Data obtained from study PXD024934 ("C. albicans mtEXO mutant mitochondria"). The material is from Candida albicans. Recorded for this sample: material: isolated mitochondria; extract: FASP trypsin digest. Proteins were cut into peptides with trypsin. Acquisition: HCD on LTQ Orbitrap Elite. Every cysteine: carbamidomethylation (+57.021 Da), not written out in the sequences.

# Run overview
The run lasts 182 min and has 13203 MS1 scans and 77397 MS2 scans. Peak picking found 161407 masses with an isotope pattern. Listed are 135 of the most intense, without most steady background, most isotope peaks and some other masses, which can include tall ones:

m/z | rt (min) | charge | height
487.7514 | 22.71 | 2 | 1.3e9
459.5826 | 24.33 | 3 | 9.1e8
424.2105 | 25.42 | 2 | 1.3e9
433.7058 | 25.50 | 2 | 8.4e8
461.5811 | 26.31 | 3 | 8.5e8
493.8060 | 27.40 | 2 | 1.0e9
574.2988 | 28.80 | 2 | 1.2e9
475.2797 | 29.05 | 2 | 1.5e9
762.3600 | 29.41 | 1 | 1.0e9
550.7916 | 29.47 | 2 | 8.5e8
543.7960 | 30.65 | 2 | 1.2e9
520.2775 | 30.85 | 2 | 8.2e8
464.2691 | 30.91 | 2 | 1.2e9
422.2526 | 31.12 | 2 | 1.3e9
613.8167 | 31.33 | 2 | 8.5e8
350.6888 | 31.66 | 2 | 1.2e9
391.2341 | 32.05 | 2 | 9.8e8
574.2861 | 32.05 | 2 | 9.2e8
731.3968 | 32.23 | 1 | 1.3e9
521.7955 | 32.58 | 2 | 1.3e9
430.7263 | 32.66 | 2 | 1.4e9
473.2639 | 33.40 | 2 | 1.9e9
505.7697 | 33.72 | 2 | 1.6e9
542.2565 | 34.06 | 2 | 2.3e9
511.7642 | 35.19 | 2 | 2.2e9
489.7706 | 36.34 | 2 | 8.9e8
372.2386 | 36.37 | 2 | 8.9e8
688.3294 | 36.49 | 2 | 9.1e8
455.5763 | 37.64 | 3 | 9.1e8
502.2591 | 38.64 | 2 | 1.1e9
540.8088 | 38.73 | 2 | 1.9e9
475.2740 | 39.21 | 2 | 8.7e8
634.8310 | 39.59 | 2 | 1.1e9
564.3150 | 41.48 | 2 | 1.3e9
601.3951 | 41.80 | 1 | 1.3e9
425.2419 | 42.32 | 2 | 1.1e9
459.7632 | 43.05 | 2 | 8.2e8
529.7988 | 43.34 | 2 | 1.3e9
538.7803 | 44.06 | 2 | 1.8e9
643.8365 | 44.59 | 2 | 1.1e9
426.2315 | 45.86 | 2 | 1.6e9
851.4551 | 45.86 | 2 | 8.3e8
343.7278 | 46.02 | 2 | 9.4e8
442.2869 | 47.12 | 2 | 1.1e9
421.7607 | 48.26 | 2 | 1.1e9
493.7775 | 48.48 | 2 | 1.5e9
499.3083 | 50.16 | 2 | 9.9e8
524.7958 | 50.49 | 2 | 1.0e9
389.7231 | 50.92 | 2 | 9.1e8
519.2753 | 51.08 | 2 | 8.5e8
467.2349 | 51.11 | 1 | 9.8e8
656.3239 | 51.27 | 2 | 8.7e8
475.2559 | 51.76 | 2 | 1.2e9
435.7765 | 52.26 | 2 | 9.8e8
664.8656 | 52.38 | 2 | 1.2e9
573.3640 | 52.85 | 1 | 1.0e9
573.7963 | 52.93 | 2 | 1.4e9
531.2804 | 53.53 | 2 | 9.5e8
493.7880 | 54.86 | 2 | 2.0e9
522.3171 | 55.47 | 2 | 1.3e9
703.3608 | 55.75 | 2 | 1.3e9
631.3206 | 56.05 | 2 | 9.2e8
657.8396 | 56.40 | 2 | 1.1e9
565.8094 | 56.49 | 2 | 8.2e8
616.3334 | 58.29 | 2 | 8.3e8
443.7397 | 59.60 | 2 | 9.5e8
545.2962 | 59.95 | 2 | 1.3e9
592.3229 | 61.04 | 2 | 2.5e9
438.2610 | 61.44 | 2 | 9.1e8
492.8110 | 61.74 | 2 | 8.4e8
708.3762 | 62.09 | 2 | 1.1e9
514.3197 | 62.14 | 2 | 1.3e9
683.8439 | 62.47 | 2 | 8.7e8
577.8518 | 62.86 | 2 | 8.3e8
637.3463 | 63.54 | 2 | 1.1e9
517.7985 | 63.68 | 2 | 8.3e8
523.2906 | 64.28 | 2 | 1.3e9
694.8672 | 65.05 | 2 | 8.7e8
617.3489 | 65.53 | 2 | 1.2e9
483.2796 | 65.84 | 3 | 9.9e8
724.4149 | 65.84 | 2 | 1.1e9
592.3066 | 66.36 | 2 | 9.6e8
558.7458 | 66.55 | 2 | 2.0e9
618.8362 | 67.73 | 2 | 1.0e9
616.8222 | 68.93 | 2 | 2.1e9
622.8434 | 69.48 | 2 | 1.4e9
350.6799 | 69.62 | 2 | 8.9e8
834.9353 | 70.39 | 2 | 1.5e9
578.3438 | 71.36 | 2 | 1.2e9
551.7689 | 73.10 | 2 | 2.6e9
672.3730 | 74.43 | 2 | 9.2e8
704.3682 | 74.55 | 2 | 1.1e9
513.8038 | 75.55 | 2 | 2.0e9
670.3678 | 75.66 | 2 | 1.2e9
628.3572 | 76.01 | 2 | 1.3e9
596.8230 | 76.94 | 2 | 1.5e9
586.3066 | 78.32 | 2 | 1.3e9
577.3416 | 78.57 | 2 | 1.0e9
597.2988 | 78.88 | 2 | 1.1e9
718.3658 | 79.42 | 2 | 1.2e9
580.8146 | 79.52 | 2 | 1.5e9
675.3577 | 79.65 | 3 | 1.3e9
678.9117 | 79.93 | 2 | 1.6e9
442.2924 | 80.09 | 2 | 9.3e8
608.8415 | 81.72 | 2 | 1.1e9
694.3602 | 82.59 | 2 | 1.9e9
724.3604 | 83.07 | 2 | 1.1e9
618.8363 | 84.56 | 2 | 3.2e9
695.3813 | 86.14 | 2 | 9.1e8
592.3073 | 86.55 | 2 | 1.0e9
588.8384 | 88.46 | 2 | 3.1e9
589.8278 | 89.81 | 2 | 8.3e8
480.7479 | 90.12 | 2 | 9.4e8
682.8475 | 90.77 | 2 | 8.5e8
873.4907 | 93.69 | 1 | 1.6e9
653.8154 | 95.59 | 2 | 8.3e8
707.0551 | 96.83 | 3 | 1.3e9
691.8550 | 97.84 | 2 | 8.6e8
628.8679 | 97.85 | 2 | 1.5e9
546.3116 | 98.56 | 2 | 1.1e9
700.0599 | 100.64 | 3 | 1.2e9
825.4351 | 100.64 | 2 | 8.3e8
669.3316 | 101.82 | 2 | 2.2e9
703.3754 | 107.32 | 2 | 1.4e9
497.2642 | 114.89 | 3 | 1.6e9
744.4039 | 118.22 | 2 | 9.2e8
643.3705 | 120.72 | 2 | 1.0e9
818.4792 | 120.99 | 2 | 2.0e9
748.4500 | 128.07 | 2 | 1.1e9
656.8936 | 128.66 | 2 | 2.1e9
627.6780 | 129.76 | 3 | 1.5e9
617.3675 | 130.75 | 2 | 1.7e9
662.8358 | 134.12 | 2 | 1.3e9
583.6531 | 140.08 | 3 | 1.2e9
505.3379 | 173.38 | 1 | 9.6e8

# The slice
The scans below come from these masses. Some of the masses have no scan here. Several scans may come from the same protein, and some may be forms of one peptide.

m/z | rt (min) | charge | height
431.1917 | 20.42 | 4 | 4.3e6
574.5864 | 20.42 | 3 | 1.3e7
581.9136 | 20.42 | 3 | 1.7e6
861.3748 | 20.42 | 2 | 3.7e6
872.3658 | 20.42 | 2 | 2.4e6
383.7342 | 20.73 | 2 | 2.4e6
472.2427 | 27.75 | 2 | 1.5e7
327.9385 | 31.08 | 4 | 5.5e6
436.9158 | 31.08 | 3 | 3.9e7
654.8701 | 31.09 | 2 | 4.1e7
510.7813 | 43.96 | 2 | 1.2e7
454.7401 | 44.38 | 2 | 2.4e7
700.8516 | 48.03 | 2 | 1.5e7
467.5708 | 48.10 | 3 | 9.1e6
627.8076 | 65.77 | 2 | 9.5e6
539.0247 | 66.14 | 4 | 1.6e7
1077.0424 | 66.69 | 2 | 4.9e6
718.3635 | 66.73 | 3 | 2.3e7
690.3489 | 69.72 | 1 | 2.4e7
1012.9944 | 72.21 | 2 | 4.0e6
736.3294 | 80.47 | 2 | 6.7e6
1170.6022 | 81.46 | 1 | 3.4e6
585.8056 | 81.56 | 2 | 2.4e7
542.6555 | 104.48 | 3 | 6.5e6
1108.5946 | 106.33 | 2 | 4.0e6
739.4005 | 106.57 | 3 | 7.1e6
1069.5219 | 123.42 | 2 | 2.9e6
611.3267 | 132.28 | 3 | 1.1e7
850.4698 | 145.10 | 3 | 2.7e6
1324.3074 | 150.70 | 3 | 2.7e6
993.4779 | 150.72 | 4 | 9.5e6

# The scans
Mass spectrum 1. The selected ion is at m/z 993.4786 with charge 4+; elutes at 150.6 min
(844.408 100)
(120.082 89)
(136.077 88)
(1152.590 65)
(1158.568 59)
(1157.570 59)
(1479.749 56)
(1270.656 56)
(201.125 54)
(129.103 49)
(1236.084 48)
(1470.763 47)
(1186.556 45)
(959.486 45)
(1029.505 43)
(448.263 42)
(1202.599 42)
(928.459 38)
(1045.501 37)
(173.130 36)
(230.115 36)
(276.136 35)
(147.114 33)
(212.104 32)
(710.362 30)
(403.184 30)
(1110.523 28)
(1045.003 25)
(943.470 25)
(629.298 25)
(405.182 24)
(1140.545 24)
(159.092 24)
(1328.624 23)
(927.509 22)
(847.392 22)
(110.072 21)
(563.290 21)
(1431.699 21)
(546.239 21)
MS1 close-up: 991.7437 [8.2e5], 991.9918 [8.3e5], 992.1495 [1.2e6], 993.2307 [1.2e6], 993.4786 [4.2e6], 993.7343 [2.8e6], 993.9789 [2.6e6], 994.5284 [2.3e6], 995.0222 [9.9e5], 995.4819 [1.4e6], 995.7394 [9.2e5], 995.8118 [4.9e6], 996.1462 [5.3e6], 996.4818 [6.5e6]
Best candidate: QEFQLLDIDDGYLSLMTADGDTKDDVKVPEGELGDK selected as M+1 (prob. 45%) / QEFQ[+0.9840]LLDIDDGYLSLMTADGDTKDDVKVPEGELGDK (prob. 10%)
A deamidated peptide is hard to tell from a heavier isotope of the unmodified one.
Source protein: Eukaryotic translation initiation factor 5A (ANB1, O94083), if the peptide is right
Interpreted peaks, assuming the first: 120.082 Imm-F, 129.103 y1-18, 136.077 Imm-Y, 147.114 y1, 230.115 a2, 405.182 b3, 629.298 b5-17, 844.408 y8, 943.470 y9, 1045.003 y20^2, 1045.501 y20^2 iso1, 1110.523 y21^2, 1158.568 y22-17^2

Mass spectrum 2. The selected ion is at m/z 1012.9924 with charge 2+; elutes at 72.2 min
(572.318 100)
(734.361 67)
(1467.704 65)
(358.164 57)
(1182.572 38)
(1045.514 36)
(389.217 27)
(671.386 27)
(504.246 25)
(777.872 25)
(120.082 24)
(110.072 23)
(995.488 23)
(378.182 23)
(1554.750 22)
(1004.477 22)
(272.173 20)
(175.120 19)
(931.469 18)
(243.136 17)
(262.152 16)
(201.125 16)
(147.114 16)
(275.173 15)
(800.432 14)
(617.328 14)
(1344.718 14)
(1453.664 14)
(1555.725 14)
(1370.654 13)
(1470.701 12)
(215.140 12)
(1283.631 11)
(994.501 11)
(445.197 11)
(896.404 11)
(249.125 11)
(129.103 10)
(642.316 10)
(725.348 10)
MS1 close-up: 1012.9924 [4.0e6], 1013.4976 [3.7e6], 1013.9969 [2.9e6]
Best candidate: LEDLSPSTHNMEVPNVSR (prob. 99%)
Source protein: Eukaryotic translation initiation factor 5A (ANB1, O94083)
Interpreted peaks: 110.072 Imm-H, 175.120 y1, 201.125 int LS, 215.140 a2, 243.136 b2, 262.152 y2, 358.164 b3, 445.197 int EDLS, 572.318 y5, 642.316 y11^2, 671.386 y6, 725.348 y13-18^2, 734.361 y13^2, 777.872 y14^2, 800.432 y7, 931.469 y8, 1004.477 precursor-17^2, 1045.514 y9, 1182.572 y10, 1283.631 y11, 1370.654 y12, 1453.664 b13, 1467.704 y13, 1554.750 y14

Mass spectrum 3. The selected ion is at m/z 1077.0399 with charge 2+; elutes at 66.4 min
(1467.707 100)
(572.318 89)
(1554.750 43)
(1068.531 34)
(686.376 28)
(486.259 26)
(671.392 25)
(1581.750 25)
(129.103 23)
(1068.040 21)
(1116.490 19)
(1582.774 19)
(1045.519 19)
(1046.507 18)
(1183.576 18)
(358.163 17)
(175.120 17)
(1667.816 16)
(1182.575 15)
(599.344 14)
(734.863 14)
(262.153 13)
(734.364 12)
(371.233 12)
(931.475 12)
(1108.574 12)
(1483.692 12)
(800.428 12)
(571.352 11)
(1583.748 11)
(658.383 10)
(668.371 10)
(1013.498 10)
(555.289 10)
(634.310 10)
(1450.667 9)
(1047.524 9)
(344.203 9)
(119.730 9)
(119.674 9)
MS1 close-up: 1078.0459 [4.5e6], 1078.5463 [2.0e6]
Compared with scan 2, the neutral mass is about 128.09 Da heavier. Recurring here: that scan's y6, y7, y8, y9, y10, y13, y13^2 and y14. Shifted by that mass: scan 2's b2 to 371.233 (b3 here), b3 to 486.259 (b4 here), b13 to 1581.750 (b14 here).
Best candidate: KLEDLSPSTHNMEVPNVSR (prob. 99%)
Source protein: Eukaryotic translation initiation factor 5A (ANB1, O94083)
Interpreted peaks: 175.120 y1, 262.153 y2, 358.163 int LED, 371.233 b3, 486.259 b4, 555.289 y5-17, 571.352 a5, 572.318 y5, 599.344 b5, 658.383 a6, 668.371 b6-18, 671.392 y6, 686.376 b6, 734.364 y13^2, 734.863 y13^2 iso1, 800.428 y7, 931.475 y8, 1045.519 y9, 1068.040 precursor-18^2, 1068.531 precursor-17^2, 1108.574 b10, 1182.575 y10, 1183.576 y10 iso1, 1450.667 y13-17, 1467.707 y13, 1554.750 y14, 1581.750 b14, 1667.816 y15

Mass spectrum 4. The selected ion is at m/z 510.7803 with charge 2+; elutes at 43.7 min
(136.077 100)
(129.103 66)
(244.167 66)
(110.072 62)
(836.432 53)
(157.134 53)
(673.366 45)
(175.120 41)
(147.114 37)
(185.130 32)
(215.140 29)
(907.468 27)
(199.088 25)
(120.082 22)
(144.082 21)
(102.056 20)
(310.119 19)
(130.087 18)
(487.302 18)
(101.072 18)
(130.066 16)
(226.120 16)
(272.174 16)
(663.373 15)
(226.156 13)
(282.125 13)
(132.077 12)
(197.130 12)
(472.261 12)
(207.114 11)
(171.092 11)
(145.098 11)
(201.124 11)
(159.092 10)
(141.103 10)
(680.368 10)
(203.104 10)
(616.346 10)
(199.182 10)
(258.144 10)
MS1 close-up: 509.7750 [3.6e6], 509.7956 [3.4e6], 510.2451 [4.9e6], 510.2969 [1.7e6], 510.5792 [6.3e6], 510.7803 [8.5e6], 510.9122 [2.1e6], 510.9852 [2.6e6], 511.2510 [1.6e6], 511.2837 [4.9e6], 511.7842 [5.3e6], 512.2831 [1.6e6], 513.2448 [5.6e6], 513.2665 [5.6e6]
Best candidate: IAYGEAIQR (prob. 99%)
Source protein: Sensitive to high expression protein 9 homolog, mitochondrial (SHE9, Q5A0L7)
Interpreted peaks: 101.072 Imm-Q, 102.056 Imm-E, 136.077 Imm-Y, 157.134 a2, 175.120 y1, 185.130 b2, 487.302 y4, 616.346 y5, 673.366 y6, 836.432 y7, 907.468 y8

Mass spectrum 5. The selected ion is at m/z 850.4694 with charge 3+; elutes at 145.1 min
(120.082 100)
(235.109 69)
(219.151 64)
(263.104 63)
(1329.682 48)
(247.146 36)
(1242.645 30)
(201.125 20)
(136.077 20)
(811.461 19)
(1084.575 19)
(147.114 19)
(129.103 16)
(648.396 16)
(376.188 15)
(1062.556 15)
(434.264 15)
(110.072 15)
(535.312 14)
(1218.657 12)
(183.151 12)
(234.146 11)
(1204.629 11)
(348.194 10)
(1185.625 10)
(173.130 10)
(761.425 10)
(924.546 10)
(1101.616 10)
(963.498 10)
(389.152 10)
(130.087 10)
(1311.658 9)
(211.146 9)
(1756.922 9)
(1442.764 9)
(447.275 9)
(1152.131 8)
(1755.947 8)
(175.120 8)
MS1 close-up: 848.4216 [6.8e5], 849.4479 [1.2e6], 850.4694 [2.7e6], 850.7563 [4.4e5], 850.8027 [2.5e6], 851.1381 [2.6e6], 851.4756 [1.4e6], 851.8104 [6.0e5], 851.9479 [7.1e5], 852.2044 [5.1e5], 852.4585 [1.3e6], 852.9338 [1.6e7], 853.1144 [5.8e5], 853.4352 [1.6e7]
Best candidate: FVTPIVHPNINLGSGEICLDILK (prob. 90%)
Source protein: Ubiquitin-conjugating enzyme E2-21 kDa (PEX4, A0A1D8PP96)
Interpreted peaks: 110.072 Imm-H, 120.082 Imm-F, 129.103 y1-18, 130.087 y1-17, 147.114 y1, 219.151 a2, 247.146 b2, 348.194 b3, 389.152 int CLD, 447.275 int PIVH, 761.425 y6, 1101.616 y20^2, 1152.131 y21^2, 1204.629 y11, 1755.947 y16

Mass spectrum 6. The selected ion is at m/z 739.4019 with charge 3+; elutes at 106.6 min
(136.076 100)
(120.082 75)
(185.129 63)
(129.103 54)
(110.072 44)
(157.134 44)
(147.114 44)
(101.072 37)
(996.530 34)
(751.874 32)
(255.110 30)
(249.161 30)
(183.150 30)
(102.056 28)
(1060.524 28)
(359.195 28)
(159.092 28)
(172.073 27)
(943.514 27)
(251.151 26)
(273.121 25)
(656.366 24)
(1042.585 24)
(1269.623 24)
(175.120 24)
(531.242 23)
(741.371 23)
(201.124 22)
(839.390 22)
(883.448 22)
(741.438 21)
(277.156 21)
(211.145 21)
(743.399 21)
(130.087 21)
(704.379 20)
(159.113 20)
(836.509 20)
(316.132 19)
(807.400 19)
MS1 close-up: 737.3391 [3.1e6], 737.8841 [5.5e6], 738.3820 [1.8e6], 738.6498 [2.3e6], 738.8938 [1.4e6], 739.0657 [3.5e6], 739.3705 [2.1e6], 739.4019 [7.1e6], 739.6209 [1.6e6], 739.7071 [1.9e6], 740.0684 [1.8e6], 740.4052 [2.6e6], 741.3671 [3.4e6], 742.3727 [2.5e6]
Best candidate: HLPQLNNDQIVSLSPLSPDK selected as M+1 (prob. 90%)
Source protein: Ubiquitin-conjugating enzyme E2-21 kDa (PEX4, A0A1D8PP96)
Interpreted peaks: 101.072 Imm-Q, 110.072 Imm-H, 129.103 y1-18, 130.087 y1-17, 147.114 y1, 251.151 b2, 359.195 y3, 656.366 y6, 743.399 y7, 943.514 y9, 1042.585 y10, 1060.524 b9

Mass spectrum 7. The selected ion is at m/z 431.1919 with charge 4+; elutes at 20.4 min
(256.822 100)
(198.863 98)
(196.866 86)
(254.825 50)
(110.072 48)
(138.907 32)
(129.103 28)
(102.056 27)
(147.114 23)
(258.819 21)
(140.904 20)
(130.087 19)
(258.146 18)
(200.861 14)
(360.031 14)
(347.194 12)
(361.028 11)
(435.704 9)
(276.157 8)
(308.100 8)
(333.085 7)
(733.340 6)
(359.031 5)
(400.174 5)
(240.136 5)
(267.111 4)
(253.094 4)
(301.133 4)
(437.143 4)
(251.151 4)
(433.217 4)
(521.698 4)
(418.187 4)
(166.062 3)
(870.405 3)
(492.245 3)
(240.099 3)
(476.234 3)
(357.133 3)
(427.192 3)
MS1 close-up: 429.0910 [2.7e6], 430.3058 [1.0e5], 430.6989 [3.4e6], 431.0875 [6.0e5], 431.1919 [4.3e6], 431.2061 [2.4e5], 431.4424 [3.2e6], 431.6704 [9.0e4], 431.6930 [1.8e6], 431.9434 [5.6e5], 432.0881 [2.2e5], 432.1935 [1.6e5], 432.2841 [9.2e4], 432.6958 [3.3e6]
Best candidate: NDHENEIHEQEAEK (prob. 99%)
Source protein: Sensitive to high expression protein 9 homolog, mitochondrial (SHE9, Q5A0L7)
Interpreted peaks: 102.056 Imm-E, 110.072 Imm-H, 129.103 y1-18, 130.087 y1-17, 147.114 y1, 258.146 y2-18, 276.157 y2, 347.194 y3, 427.192 y7-17^2, 435.704 y7^2, 476.234 y4, 492.245 y8^2, 733.340 y6, 870.405 y7

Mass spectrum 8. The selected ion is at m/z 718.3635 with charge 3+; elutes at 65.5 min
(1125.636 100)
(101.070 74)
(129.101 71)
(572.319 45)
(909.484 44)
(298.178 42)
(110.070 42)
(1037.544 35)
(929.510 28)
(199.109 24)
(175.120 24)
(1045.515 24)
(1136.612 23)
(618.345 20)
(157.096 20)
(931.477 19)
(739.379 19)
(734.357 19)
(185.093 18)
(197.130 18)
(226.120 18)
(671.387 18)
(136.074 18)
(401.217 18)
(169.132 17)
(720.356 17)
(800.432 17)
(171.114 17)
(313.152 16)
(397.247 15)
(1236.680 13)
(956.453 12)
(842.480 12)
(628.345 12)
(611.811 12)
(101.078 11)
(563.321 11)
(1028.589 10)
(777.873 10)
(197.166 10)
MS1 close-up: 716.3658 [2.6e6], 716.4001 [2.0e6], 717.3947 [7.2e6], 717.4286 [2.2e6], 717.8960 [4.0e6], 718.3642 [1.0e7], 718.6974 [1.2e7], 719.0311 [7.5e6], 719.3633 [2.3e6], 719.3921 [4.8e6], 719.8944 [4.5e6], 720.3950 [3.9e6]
Same neutral mass as scan 3, at another charge. Shared peaks include that scan's y1, y5, y6, y7, y8, y9 and y13^2.
Best candidate: KLEDLSPSTHNMEVPNVSR (prob. 99%)
Source protein: Eukaryotic translation initiation factor 5A (ANB1, O94083)
Interpreted peaks: 110.070 Imm-H, 175.120 y1, 298.178 int LSP, 572.319 y5, 611.811 b11^2, 671.387 y6, 734.357 y13^2, 777.873 y14^2, 800.432 y7, 931.477 y8, 956.453 y17^2, 1045.515 y9

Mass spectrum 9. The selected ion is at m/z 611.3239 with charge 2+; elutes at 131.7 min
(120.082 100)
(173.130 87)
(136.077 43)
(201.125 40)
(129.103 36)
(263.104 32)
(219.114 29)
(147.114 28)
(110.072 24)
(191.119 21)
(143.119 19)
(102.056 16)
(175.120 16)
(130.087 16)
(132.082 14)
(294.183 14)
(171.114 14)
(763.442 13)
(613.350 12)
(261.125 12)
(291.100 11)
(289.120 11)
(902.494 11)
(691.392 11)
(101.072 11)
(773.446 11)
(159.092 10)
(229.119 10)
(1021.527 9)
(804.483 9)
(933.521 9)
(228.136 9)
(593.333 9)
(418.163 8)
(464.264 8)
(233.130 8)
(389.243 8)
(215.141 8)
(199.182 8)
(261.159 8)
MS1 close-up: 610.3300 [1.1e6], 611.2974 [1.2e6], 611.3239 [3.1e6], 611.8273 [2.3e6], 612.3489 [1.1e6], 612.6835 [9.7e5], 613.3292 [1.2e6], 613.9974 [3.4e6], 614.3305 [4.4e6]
Best candidate: SLEEGLADIFK (prob. 99%)
Source protein: Oxidant-induced cell-cycle arrest protein 5 (CAALFM_C300270CA, Q5A7M4)
Interpreted peaks: 102.056 Imm-E, 120.082 Imm-F, 129.103 y1-18, 130.087 y1-17, 143.119 int GL-28, 147.114 y1, 171.114 int GL, 173.130 a2, 201.125 b2, 229.119 int DI, 294.183 y2, 593.333 y5, 763.442 y7, 1021.527 y9

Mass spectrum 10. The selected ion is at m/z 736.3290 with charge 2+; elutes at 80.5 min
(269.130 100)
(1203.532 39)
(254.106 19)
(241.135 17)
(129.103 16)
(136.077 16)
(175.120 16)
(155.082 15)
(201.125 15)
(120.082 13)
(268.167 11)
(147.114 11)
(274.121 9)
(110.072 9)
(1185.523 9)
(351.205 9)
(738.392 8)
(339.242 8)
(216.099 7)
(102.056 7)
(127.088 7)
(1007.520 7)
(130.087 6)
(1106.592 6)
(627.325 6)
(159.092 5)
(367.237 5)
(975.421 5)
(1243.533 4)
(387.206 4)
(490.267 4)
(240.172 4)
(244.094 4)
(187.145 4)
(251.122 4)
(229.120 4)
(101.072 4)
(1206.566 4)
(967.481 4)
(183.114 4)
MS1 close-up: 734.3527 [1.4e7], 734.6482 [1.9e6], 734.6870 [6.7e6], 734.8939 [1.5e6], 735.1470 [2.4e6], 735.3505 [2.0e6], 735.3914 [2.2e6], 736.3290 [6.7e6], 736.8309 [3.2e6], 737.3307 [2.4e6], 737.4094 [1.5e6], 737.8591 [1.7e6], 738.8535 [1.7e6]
Best candidate: no confident match

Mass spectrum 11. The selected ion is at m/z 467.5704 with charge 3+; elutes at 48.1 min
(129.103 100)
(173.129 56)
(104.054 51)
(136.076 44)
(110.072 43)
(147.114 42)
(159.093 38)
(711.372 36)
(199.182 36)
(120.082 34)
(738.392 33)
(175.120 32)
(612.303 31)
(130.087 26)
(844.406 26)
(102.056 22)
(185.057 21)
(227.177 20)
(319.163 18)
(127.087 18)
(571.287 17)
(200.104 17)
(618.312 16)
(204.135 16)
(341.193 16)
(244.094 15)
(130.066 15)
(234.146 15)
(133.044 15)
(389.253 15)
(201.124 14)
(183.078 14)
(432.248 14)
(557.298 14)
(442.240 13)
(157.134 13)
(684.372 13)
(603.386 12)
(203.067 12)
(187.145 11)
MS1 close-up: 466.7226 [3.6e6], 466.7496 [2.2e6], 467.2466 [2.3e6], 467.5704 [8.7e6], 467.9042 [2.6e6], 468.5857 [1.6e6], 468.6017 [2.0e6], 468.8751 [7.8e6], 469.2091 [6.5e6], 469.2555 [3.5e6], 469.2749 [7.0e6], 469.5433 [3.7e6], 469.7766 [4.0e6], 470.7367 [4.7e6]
Best candidate: DDVKVPEGELGDK (prob. 90%)
Source protein: Eukaryotic translation initiation factor 5A (ANB1, O94083)
Interpreted peaks: 102.056 Imm-E, 129.103 y1-18, 130.087 y1-17, 147.114 y1, 203.067 a2, 319.163 y3, 432.248 y4, 557.298 b5, 618.312 y6, 844.406 y8

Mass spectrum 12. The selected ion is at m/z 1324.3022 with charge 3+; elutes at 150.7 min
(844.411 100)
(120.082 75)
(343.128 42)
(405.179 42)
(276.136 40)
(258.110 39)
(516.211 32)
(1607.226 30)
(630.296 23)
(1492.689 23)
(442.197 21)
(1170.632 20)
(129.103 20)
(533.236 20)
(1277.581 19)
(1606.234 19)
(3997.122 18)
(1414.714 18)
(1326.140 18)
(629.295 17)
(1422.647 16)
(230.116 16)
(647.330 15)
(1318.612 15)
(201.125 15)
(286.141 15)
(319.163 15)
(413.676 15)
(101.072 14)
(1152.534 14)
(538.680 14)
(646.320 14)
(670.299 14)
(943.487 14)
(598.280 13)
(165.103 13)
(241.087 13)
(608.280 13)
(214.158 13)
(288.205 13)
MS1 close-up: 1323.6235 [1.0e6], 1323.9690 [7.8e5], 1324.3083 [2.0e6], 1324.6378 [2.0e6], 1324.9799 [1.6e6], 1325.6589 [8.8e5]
Best candidate: QEFQLLDIDDGYLSLMTADGDTKDDVKVPEGELGDK selected as M+1 (prob. 90%)
Source protein: Eukaryotic translation initiation factor 5A (ANB1, O94083)
Interpreted peaks: 101.072 a1, 120.082 Imm-F, 129.103 y1-18, 201.125 int LS, 230.116 a2, 241.087 b2-17, 258.110 b2, 276.136 int FQ, 286.141 int LGD, 319.163 y3, 405.179 b3, 516.211 b4-17, 533.236 b4, 629.295 b5-17, 630.296 b5-17 iso1, 646.320 b5, 844.411 y8, 943.487 y9, 1170.632 y11, 1606.234 y30^2

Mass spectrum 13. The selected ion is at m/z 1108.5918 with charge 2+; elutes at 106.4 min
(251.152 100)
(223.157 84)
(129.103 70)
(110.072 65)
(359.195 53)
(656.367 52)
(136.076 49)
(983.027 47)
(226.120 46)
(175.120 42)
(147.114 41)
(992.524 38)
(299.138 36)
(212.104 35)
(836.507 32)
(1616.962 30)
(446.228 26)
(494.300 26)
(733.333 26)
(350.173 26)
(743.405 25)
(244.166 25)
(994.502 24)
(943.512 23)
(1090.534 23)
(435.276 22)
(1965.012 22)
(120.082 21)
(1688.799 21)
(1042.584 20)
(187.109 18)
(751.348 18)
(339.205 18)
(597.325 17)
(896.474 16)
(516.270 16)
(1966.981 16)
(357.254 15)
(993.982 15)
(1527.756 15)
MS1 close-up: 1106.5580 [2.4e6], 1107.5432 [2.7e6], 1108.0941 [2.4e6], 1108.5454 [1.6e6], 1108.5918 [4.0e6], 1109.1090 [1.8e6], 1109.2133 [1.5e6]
Best candidate: HLPQLNNDQIVSLSPLSPDK selected as M+1 (prob. 85%)
Source protein: Ubiquitin-conjugating enzyme E2-21 kDa (PEX4, A0A1D8PP96)
Interpreted peaks: 110.072 Imm-H, 129.103 y1-18, 147.114 y1, 187.109 int VS, 223.157 a2, 226.120 int PQ, 251.152 b2, 339.205 int LPQ, 359.195 y3, 446.228 y4, 656.367 y6, 743.405 y7, 943.512 y9, 983.027 y18^2, 1042.584 y10

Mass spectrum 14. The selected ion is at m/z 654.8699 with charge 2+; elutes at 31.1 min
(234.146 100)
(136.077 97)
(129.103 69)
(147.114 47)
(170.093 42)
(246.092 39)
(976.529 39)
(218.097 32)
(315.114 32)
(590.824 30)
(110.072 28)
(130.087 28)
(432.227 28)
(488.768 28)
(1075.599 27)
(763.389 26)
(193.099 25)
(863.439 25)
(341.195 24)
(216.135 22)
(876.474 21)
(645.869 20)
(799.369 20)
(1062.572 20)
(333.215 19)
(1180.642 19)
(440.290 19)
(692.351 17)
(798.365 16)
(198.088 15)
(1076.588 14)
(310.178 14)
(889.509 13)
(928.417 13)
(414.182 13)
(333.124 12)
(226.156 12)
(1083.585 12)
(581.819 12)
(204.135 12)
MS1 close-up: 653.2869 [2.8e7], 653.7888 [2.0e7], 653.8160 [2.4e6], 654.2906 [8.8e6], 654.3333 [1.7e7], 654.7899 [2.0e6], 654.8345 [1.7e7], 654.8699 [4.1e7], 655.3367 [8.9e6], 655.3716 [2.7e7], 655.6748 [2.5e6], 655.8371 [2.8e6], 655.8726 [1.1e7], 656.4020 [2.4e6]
Best candidate: KPGHSLNELVSK (prob. 99%)
Source protein: Non-classical export protein 1 (CAALFM_C501900CA, A0A1D8PNB0)
Interpreted peaks: 110.072 Imm-H, 129.103 y1-18, 130.087 y1-17, 147.114 y1, 216.135 y2-18, 226.156 b2, 234.146 y2, 333.215 y3, 432.227 b8^2, 488.768 b9^2, 581.819 b11^2, 590.824 y11^2, 645.869 precursor-18^2, 863.439 b8, 889.509 y8, 976.529 b9, 1075.599 b10, 1083.585 y10, 1180.642 y11

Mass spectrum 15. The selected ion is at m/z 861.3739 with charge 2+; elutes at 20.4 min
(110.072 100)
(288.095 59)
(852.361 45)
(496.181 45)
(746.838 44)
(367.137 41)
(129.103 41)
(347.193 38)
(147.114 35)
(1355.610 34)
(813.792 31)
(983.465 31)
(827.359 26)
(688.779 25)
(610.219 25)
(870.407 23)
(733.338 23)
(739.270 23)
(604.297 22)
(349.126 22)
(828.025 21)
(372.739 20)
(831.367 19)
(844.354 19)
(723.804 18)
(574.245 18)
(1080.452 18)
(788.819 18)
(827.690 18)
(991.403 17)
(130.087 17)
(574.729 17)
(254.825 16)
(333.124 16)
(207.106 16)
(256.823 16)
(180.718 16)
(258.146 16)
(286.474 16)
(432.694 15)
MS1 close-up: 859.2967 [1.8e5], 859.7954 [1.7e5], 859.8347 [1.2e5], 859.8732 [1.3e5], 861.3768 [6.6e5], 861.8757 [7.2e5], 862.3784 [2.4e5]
Same neutral mass as scan 7, at another charge and at about the same time. Shared peaks include scan 7's y1, y3, y6 and y7.
Best candidate: NDHENEIHEQEAEK (prob. 99%)
Source protein: Sensitive to high expression protein 9 homolog, mitochondrial (SHE9, Q5A0L7)
Interpreted peaks: 110.072 Imm-H, 129.103 y1-18, 130.087 y1-17, 147.114 y1, 258.146 y2-18, 347.193 y3, 349.126 b3-18, 367.137 b3, 496.181 b4, 604.297 y5, 610.219 b5, 723.804 b12^2, 733.338 y6, 739.270 b6, 746.838 y12^2, 852.361 b7, 870.407 y7, 1355.610 y11

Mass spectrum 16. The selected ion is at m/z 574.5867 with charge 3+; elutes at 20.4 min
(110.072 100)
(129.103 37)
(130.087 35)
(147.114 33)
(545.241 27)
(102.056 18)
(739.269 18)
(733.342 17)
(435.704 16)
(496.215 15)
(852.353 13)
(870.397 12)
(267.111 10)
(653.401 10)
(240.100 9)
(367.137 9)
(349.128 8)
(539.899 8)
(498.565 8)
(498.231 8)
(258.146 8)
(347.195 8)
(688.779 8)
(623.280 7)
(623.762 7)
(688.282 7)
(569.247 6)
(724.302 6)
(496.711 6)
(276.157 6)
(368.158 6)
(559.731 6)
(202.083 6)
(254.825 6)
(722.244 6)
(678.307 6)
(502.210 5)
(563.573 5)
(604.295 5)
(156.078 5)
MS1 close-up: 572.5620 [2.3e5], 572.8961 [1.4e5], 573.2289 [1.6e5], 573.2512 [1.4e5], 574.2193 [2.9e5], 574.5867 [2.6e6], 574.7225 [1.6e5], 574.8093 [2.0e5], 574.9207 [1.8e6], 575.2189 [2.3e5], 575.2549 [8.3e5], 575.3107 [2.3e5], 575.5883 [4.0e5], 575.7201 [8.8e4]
Same neutral mass as scan 7, in a different charge state and at about the same time. Recurring here: that scan's y1, y2, y3, y6, y7 and y7^2.
Best candidate: NDHENEIHEQEAEK (prob. 99%)
Source protein: Sensitive to high expression protein 9 homolog, mitochondrial (SHE9, Q5A0L7)
Interpreted peaks: 102.056 Imm-E, 110.072 Imm-H, 129.103 y1-18, 130.087 y1-17, 147.114 y1, 202.083 a2, 258.146 y2-18, 267.111 int HE, 276.157 y2, 347.195 y3, 349.128 b3-18, 367.137 b3, 435.704 y7^2, 498.231 y12^3, 498.565 y12^3 iso1, 559.731 b9^2, 604.295 y5, 623.762 b10^2, 678.307 y11^2, 688.282 b11^2, 688.779 b11^2 iso1, 722.244 b6-17, 733.342 y6, 739.269 b6, 852.353 b7, 870.397 y7

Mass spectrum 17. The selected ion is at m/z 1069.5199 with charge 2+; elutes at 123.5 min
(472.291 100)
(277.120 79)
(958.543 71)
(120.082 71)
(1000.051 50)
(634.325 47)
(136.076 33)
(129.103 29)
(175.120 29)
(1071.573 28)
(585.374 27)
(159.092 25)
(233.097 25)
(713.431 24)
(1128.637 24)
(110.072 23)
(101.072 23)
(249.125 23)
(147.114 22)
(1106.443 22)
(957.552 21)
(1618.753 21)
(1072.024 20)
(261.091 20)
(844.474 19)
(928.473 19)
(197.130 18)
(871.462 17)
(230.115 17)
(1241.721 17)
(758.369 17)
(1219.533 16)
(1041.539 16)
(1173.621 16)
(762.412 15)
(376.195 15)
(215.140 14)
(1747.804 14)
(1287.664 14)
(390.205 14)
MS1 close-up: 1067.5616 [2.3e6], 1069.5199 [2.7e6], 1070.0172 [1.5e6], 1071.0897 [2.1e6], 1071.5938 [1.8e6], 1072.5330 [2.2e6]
Best candidate: FEIESDENSELMQLPISR selected as M+1 (prob. 99%)
Source protein: Oxidant-induced cell-cycle arrest protein 5 (CAALFM_C300270CA, Q5A7M4)
Interpreted peaks: 101.072 Imm-Q, 120.082 Imm-F, 175.120 y1, 249.125 a2, 277.120 b2, 390.205 b3, 472.291 y4, 585.374 y5, 713.431 y6, 844.474 y7, 957.552 y8, 1173.621 y10, 1287.664 y11, 1618.753 y14, 1747.804 y15

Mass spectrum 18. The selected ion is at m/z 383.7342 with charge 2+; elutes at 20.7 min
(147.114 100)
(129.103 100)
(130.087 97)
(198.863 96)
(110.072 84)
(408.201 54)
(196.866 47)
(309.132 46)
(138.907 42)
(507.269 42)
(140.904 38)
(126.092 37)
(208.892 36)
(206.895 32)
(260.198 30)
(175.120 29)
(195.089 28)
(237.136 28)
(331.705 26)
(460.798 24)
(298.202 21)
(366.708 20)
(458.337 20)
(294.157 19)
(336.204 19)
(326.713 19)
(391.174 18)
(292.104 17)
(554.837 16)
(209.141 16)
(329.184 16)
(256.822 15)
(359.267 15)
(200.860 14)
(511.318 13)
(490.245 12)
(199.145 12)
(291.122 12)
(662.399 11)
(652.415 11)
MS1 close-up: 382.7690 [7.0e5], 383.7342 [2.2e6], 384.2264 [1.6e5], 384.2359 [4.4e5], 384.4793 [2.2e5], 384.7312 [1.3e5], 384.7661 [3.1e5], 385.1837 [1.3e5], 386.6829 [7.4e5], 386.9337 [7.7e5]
Best candidate: NGHVVIK (prob. 99%)
Source protein: Eukaryotic translation initiation factor 5A (ANB1, O94083)
Interpreted peaks: 110.072 Imm-H, 129.103 y1-18, 130.087 y1-17, 147.114 y1, 195.089 int GH, 199.145 int VV, 209.141 int HV-28, 237.136 int HV, 260.198 y2, 291.122 b3-18, 292.104 b3-17, 294.157 int GHV, 298.202 y5^2, 309.132 b3, 326.713 y6^2, 336.204 int HVV, 359.267 y3, 391.174 b4-17, 408.201 b4, 458.337 y4, 490.245 b5-17, 507.269 b5, 652.415 y6

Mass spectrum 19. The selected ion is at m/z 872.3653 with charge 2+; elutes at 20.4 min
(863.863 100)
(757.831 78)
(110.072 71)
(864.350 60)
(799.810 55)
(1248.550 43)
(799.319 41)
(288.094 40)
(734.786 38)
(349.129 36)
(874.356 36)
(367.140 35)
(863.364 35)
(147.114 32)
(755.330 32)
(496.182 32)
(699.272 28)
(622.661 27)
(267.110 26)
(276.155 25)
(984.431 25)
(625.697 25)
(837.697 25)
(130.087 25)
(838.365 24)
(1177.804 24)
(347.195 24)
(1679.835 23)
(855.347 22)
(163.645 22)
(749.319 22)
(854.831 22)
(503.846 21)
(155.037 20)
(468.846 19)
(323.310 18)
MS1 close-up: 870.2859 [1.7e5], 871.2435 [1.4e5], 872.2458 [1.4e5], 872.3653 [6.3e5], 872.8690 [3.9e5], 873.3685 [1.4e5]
Against scan 7, this peptide measures about 21.98 Da heavier. The peaks in common include scan 7's y1, y2 and y3. Shifted by that mass: that scan's y6 to 755.330.
Best candidate: NDHENEIHEQEAEK and a sodium ion in place of a proton (+21.982 Da), position not fixed by the fragments (prob. 90%)
Source protein: Sensitive to high expression protein 9 homolog, mitochondrial (SHE9, Q5A0L7)
Interpreted peaks: 110.072 Imm-H, 130.087 y1-17, 147.114 y1, 267.110 int HE, 276.155 y2, 347.195 y3, 349.129 b3-18, 367.140 b3, 496.182 b4, 699.272 b11^2, 734.786 b12^2, 749.319 y12-17^2, 755.330 y6, 757.831 y12^2, 799.319 b13^2, 863.364 precursor-18^2, 863.863 precursor-17^2, 874.356 y7-18, 1248.550 y10

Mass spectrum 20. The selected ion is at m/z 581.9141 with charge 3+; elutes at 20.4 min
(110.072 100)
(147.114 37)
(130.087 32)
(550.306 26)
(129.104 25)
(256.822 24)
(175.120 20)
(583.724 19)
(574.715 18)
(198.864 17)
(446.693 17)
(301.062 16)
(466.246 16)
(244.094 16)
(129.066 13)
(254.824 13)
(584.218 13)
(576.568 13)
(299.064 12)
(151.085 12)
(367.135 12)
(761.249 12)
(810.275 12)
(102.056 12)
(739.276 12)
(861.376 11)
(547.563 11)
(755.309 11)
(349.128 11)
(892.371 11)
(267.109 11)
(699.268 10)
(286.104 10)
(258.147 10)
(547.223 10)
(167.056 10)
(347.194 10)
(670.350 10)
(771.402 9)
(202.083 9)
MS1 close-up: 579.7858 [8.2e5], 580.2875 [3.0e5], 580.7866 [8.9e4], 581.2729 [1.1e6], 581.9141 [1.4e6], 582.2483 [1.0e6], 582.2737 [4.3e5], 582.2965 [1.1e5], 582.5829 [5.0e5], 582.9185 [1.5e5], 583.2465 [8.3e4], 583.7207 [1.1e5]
Best candidate: NDHENEIHEQEAEK plus a sodium ion in place of a proton (+21.982 Da), site not determined (prob. 40%)
Source protein: Sensitive to high expression protein 9 homolog, mitochondrial (SHE9, Q5A0L7), if the peptide is right
Interpreted peaks: 102.056 Imm-E, 110.072 Imm-H, 129.104 y1-18, 130.087 y1-17, 147.114 y1, 202.083 a2, 244.094 int EN, 258.147 y2-18, 267.109 int HE, 347.194 y3, 349.128 b3-18, 367.135 b3, 446.693 y7^2, 699.268 b11^2, 739.276 b6, 755.309 y6, 892.371 y7

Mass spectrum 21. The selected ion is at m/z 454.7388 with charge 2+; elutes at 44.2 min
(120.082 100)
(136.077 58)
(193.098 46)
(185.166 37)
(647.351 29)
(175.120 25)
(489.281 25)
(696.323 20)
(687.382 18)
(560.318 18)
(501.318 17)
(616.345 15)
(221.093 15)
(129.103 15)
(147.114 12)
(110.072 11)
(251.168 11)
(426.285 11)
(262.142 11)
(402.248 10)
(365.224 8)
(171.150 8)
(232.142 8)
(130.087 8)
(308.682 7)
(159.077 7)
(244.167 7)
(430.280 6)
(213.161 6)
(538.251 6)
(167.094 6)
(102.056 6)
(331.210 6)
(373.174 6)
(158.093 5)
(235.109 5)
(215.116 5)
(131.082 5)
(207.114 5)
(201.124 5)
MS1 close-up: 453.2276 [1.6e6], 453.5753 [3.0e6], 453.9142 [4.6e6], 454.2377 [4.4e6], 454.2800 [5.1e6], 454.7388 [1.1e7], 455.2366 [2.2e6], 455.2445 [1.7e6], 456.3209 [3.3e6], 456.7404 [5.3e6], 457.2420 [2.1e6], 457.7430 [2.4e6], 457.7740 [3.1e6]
Best candidate: GYADAVVGR selected as M+1 (prob. 90%) / LVSAFEDK (prob. 5%)
The evidence is split between these peptides.
Interpreted peaks, assuming the first: 136.077 Imm-Y, 158.093 y1-17, 175.120 y1, 193.098 a2, 215.116 y2-17, 221.093 b2, 232.142 y2, 331.210 y3, 430.280 y4, 501.318 y5, 616.345 y6, 687.382 y7

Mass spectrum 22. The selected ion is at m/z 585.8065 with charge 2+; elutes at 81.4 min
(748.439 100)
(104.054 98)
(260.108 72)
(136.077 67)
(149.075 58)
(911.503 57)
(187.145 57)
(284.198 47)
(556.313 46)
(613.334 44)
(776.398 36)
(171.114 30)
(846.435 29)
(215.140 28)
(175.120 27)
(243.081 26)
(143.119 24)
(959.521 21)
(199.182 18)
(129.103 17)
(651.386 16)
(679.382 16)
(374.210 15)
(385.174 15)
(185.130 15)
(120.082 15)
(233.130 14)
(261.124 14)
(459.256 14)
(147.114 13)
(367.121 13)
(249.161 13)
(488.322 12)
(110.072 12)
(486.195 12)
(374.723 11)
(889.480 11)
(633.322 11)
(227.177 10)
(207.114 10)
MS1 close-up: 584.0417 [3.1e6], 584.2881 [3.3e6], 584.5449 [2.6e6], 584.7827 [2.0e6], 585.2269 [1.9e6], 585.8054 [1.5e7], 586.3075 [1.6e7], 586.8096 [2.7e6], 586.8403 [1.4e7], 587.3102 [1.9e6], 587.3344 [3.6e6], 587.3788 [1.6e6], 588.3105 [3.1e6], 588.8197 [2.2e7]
Best candidate: MQYPYLISR (prob. 99%)
Source protein: Non-classical export protein 1 (CAALFM_C501900CA, A0A1D8PNB0)
Interpreted peaks: 104.054 Imm-M, 136.077 Imm-Y, 175.120 y1, 199.182 int LI-28, 227.177 int LI, 233.130 int YP-28, 243.081 b2-17, 260.108 b2, 261.124 int YP, 374.210 int PYL, 374.723 y6^2, 488.322 y4, 651.386 y5, 748.439 y6, 911.503 y7

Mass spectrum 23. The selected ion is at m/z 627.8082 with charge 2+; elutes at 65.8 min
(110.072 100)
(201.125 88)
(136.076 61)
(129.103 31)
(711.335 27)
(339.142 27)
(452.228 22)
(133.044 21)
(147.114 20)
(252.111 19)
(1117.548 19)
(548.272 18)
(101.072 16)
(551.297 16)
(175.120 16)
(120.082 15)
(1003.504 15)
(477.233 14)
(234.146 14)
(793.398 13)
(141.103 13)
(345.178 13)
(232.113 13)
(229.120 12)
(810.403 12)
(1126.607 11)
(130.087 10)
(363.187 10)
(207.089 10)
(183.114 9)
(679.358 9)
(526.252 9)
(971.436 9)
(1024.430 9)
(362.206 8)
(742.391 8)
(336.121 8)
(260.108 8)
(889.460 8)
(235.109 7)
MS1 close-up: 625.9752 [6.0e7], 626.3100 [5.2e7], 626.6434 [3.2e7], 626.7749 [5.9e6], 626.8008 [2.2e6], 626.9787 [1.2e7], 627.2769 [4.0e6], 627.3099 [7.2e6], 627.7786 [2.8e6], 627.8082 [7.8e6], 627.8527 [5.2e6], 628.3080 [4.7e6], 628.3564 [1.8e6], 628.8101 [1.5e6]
Best candidate: HNNFYSAFVR (prob. 99%)
Source protein: Ubiquitin-conjugating enzyme E2-21 kDa (PEX4, A0A1D8PP96)
Interpreted peaks: 110.072 Imm-H, 120.082 Imm-F, 136.076 Imm-Y, 175.120 y1, 252.111 b2, 363.187 y6-17^2, 742.391 y6, 889.460 y7, 1003.504 y8, 1117.548 y9

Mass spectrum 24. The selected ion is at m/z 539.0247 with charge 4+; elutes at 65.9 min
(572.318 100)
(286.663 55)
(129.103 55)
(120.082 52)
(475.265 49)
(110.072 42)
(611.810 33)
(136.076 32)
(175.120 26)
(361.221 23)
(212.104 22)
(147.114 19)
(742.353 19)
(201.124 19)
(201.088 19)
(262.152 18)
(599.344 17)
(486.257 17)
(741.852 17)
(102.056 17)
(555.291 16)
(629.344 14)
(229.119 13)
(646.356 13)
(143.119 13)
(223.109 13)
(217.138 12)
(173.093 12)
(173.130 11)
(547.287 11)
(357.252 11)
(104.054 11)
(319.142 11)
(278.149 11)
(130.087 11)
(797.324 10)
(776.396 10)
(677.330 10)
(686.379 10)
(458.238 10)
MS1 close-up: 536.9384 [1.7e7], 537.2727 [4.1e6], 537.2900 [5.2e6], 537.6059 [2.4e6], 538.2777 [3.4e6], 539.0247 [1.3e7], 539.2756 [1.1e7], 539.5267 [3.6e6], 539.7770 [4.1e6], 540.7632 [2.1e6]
The same neutral mass as scan 8, in a different charge state and at about the same time. The peaks in common include scan 8's b11^2, y1 and y5.
Best candidate: KLEDLSPSTHNMEVPNVSR (prob. 99%)
Source protein: Eukaryotic translation initiation factor 5A (ANB1, O94083)
Interpreted peaks: 102.056 Imm-E, 104.054 Imm-M, 110.072 Imm-H, 173.130 int LS-28, 175.120 y1, 201.124 int LS, 212.104 int PN, 229.119 int DL, 262.152 y2, 278.149 y5-17^2, 286.663 y5^2, 361.221 y3, 458.238 y4-17, 475.265 y4, 486.257 b4, 555.291 y5-17, 572.318 y5, 599.344 b5, 611.810 b11^2, 677.330 b12^2, 686.379 b6, 741.852 b13^2, 742.353 b13^2 iso1

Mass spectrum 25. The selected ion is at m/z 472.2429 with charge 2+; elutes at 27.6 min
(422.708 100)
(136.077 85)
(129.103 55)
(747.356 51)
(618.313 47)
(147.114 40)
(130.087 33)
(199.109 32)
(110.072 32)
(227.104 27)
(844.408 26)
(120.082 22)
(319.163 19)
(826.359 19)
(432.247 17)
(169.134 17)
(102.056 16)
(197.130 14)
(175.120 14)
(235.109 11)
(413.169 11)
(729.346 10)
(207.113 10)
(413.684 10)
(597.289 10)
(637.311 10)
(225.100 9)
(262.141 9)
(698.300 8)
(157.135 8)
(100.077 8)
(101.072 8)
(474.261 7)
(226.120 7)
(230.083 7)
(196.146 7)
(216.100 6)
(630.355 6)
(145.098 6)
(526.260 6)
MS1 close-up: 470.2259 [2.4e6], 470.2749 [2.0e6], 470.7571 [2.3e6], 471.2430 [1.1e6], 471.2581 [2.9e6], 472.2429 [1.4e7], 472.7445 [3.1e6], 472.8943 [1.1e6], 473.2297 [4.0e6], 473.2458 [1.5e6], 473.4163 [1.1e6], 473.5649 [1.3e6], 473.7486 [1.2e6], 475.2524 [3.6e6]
Compared with scan 11, this peptide measures about 457.22 Da lighter. Shared peaks include that scan's y1, y3, y4, y6 and y8.
Best candidate: VPEGELGDK (prob. 99%)
Source protein: Eukaryotic translation initiation factor 5A (ANB1, O94083)
Interpreted peaks: 102.056 Imm-E, 129.103 y1-18, 130.087 y1-17, 147.114 y1, 169.134 a2, 197.130 b2, 199.109 int PE-28, 227.104 int PE, 262.141 y2, 319.163 y3, 413.169 int PEGE, 422.708 y8^2, 432.247 y4, 618.313 y6, 729.346 y7-18, 747.356 y7, 844.408 y8

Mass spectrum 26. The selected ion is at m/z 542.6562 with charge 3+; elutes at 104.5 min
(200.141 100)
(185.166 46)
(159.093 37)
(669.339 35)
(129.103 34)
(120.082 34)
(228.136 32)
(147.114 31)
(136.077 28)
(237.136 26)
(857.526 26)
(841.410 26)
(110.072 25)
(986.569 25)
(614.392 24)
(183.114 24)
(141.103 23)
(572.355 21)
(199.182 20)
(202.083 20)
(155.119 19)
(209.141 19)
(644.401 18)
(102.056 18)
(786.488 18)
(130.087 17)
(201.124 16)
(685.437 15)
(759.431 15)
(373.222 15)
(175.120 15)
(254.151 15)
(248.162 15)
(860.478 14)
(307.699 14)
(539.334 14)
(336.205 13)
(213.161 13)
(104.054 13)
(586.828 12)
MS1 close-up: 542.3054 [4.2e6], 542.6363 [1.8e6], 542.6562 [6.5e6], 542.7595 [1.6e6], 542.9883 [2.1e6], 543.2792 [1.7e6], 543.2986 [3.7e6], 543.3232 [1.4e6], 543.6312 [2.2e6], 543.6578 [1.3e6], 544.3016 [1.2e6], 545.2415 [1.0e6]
Best candidate: NILLWEATIAKPTR (prob. 99%)
Source protein: Ubiquitin-conjugating enzyme E2-21 kDa (PEX4, A0A1D8PP96)
Interpreted peaks: 102.056 Imm-E, 159.093 Imm-W, 175.120 y1, 200.141 a2, 228.136 b2, 373.222 y3, 572.355 y5, 586.828 y10^2, 685.437 y6, 786.488 y7, 857.526 y8, 986.569 y9
Probably co-isolated: HVVFGEVTDGLDIVK [z=3] - 147.114 y1, 237.136 b2, 336.205 b3, 644.401 y6, 669.339 b6, 759.431 y7, 860.478 y8

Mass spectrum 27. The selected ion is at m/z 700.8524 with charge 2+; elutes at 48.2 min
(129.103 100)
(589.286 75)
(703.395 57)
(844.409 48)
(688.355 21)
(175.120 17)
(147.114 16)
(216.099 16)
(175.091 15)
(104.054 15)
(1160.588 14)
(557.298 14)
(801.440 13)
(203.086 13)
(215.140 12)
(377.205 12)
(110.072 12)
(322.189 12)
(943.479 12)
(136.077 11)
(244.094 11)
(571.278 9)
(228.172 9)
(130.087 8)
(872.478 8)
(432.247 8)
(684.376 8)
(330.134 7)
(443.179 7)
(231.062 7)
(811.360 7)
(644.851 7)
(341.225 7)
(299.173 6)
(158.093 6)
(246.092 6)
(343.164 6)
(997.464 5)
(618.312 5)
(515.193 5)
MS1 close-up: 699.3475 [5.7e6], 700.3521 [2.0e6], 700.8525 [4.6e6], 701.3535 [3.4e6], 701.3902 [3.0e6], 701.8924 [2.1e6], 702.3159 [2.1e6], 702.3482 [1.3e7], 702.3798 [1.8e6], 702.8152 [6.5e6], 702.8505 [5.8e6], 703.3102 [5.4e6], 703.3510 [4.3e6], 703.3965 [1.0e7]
Same neutral mass as scan 11, in a different charge state and at about the same time. Shared peaks include scan 11's b5, y1, y4, y6 and y8.
Best candidate: DDVKVPEGELGDK (prob. 99%)
Source protein: Eukaryotic translation initiation factor 5A (ANB1, O94083)
Interpreted peaks: 129.103 y1-18, 130.087 y1-17, 147.114 y1, 231.062 b2, 330.134 b3, 432.247 y4, 557.298 b5, 618.312 y6, 844.409 y8, 943.479 y9

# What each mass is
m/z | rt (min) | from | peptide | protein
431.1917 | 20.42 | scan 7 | NDHENEIHEQEAEK | SHE9
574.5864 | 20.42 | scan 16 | NDHENEIHEQEAEK | SHE9
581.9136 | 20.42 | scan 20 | NDHENEIHEQEAEK with a sodium ion in place of a proton (+21.982 Da); the site is not settled (only a guess) | SHE9, if the peptide is right
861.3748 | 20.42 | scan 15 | NDHENEIHEQEAEK | SHE9
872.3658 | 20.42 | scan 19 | NDHENEIHEQEAEK plus a sodium ion in place of a proton (+21.982 Da), site not determined | SHE9
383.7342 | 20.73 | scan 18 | NGHVVIK | ANB1
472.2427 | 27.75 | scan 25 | VPEGELGDK | ANB1
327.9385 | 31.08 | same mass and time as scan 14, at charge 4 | KPGHSLNELVSK | Non-classical export protein 1 (A0A1D8PNB0)
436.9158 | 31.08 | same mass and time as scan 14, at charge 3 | KPGHSLNELVSK | Non-classical export protein 1 (A0A1D8PNB0)
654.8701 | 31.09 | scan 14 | KPGHSLNELVSK | Non-classical export protein 1 (A0A1D8PNB0)
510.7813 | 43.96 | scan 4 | IAYGEAIQR | SHE9
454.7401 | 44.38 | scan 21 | GYADAVVGR selected as M+1 | -
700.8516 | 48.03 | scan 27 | DDVKVPEGELGDK | ANB1
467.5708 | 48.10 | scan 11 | DDVKVPEGELGDK | ANB1
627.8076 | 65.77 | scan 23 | HNNFYSAFVR | PEX4
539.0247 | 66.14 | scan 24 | KLEDLSPSTHNMEVPNVSR | ANB1
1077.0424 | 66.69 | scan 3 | KLEDLSPSTHNMEVPNVSR | ANB1
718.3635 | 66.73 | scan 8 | KLEDLSPSTHNMEVPNVSR | ANB1
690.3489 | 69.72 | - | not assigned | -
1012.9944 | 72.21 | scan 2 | LEDLSPSTHNMEVPNVSR | ANB1
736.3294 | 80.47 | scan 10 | not assigned | -
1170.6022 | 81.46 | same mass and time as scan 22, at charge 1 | MQYPYLISR | Non-classical export protein 1 (A0A1D8PNB0)
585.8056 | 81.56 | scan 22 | MQYPYLISR | Non-classical export protein 1 (A0A1D8PNB0)
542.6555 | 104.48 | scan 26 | NILLWEATIAKPTR | PEX4
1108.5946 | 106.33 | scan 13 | HLPQLNNDQIVSLSPLSPDK selected as M+1 | PEX4
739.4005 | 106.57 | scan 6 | HLPQLNNDQIVSLSPLSPDK selected as M+1 | PEX4
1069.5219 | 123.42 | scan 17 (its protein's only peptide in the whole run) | FEIESDENSELMQLPISR selected as M+1 | Oxidant-induced cell-cycle arrest protein 5 (Q5A7M4) (rests on one peptide)
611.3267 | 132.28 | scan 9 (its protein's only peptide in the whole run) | SLEEGLADIFK | Oxidant-induced cell-cycle arrest protein 5 (Q5A7M4) (rests on one peptide)
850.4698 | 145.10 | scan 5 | FVTPIVHPNINLGSGEICLDILK | PEX4
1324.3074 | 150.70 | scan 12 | QEFQLLDIDDGYLSLMTADGDTKDDVKVPEGELGDK selected as M+1 | ANB1
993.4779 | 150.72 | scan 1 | QEFQLLDIDDGYLSLMTADGDTKDDVKVPEGELGDK selected as M+1 (only a guess) | ANB1, if the peptide is right

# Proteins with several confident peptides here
- Scans 2, 3, 8, 11, 12, 18, 24, 25 and 27: 6 peptides of Eukaryotic translation initiation factor 5A (ANB1, O94083). These scans cover residues 29-35 and 69-123 of its 158 residues. Scan 1 may belong here too.
- Scans 4, 7, 15, 16 and 19: 2 peptides of Sensitive to high expression protein 9 homolog, mitochondrial (SHE9, Q5A0L7). These scans cover residues 299-307 and 339-352 of its 524 residues. Scan 20 may belong here too.
- Scans 5, 6, 13, 23 and 26: 4 peptides of Ubiquitin-conjugating enzyme E2-21 kDa (PEX4, A0A1D8PP96). These scans cover residues 16-49, 79-101 and 157-166 of its 174 residues.
- Scans 9 and 17: 2 peptides of Oxidant-induced cell-cycle arrest protein 5 (CAALFM_C300270CA, Q5A7M4). These scans cover residues 195-212 and 258-268 of its 498 residues.
- Scans 14 and 22: 2 peptides of Non-classical export protein 1 (CAALFM_C501900CA, A0A1D8PNB0). These scans cover residues 1-9 and 34-45 of its 54 residues.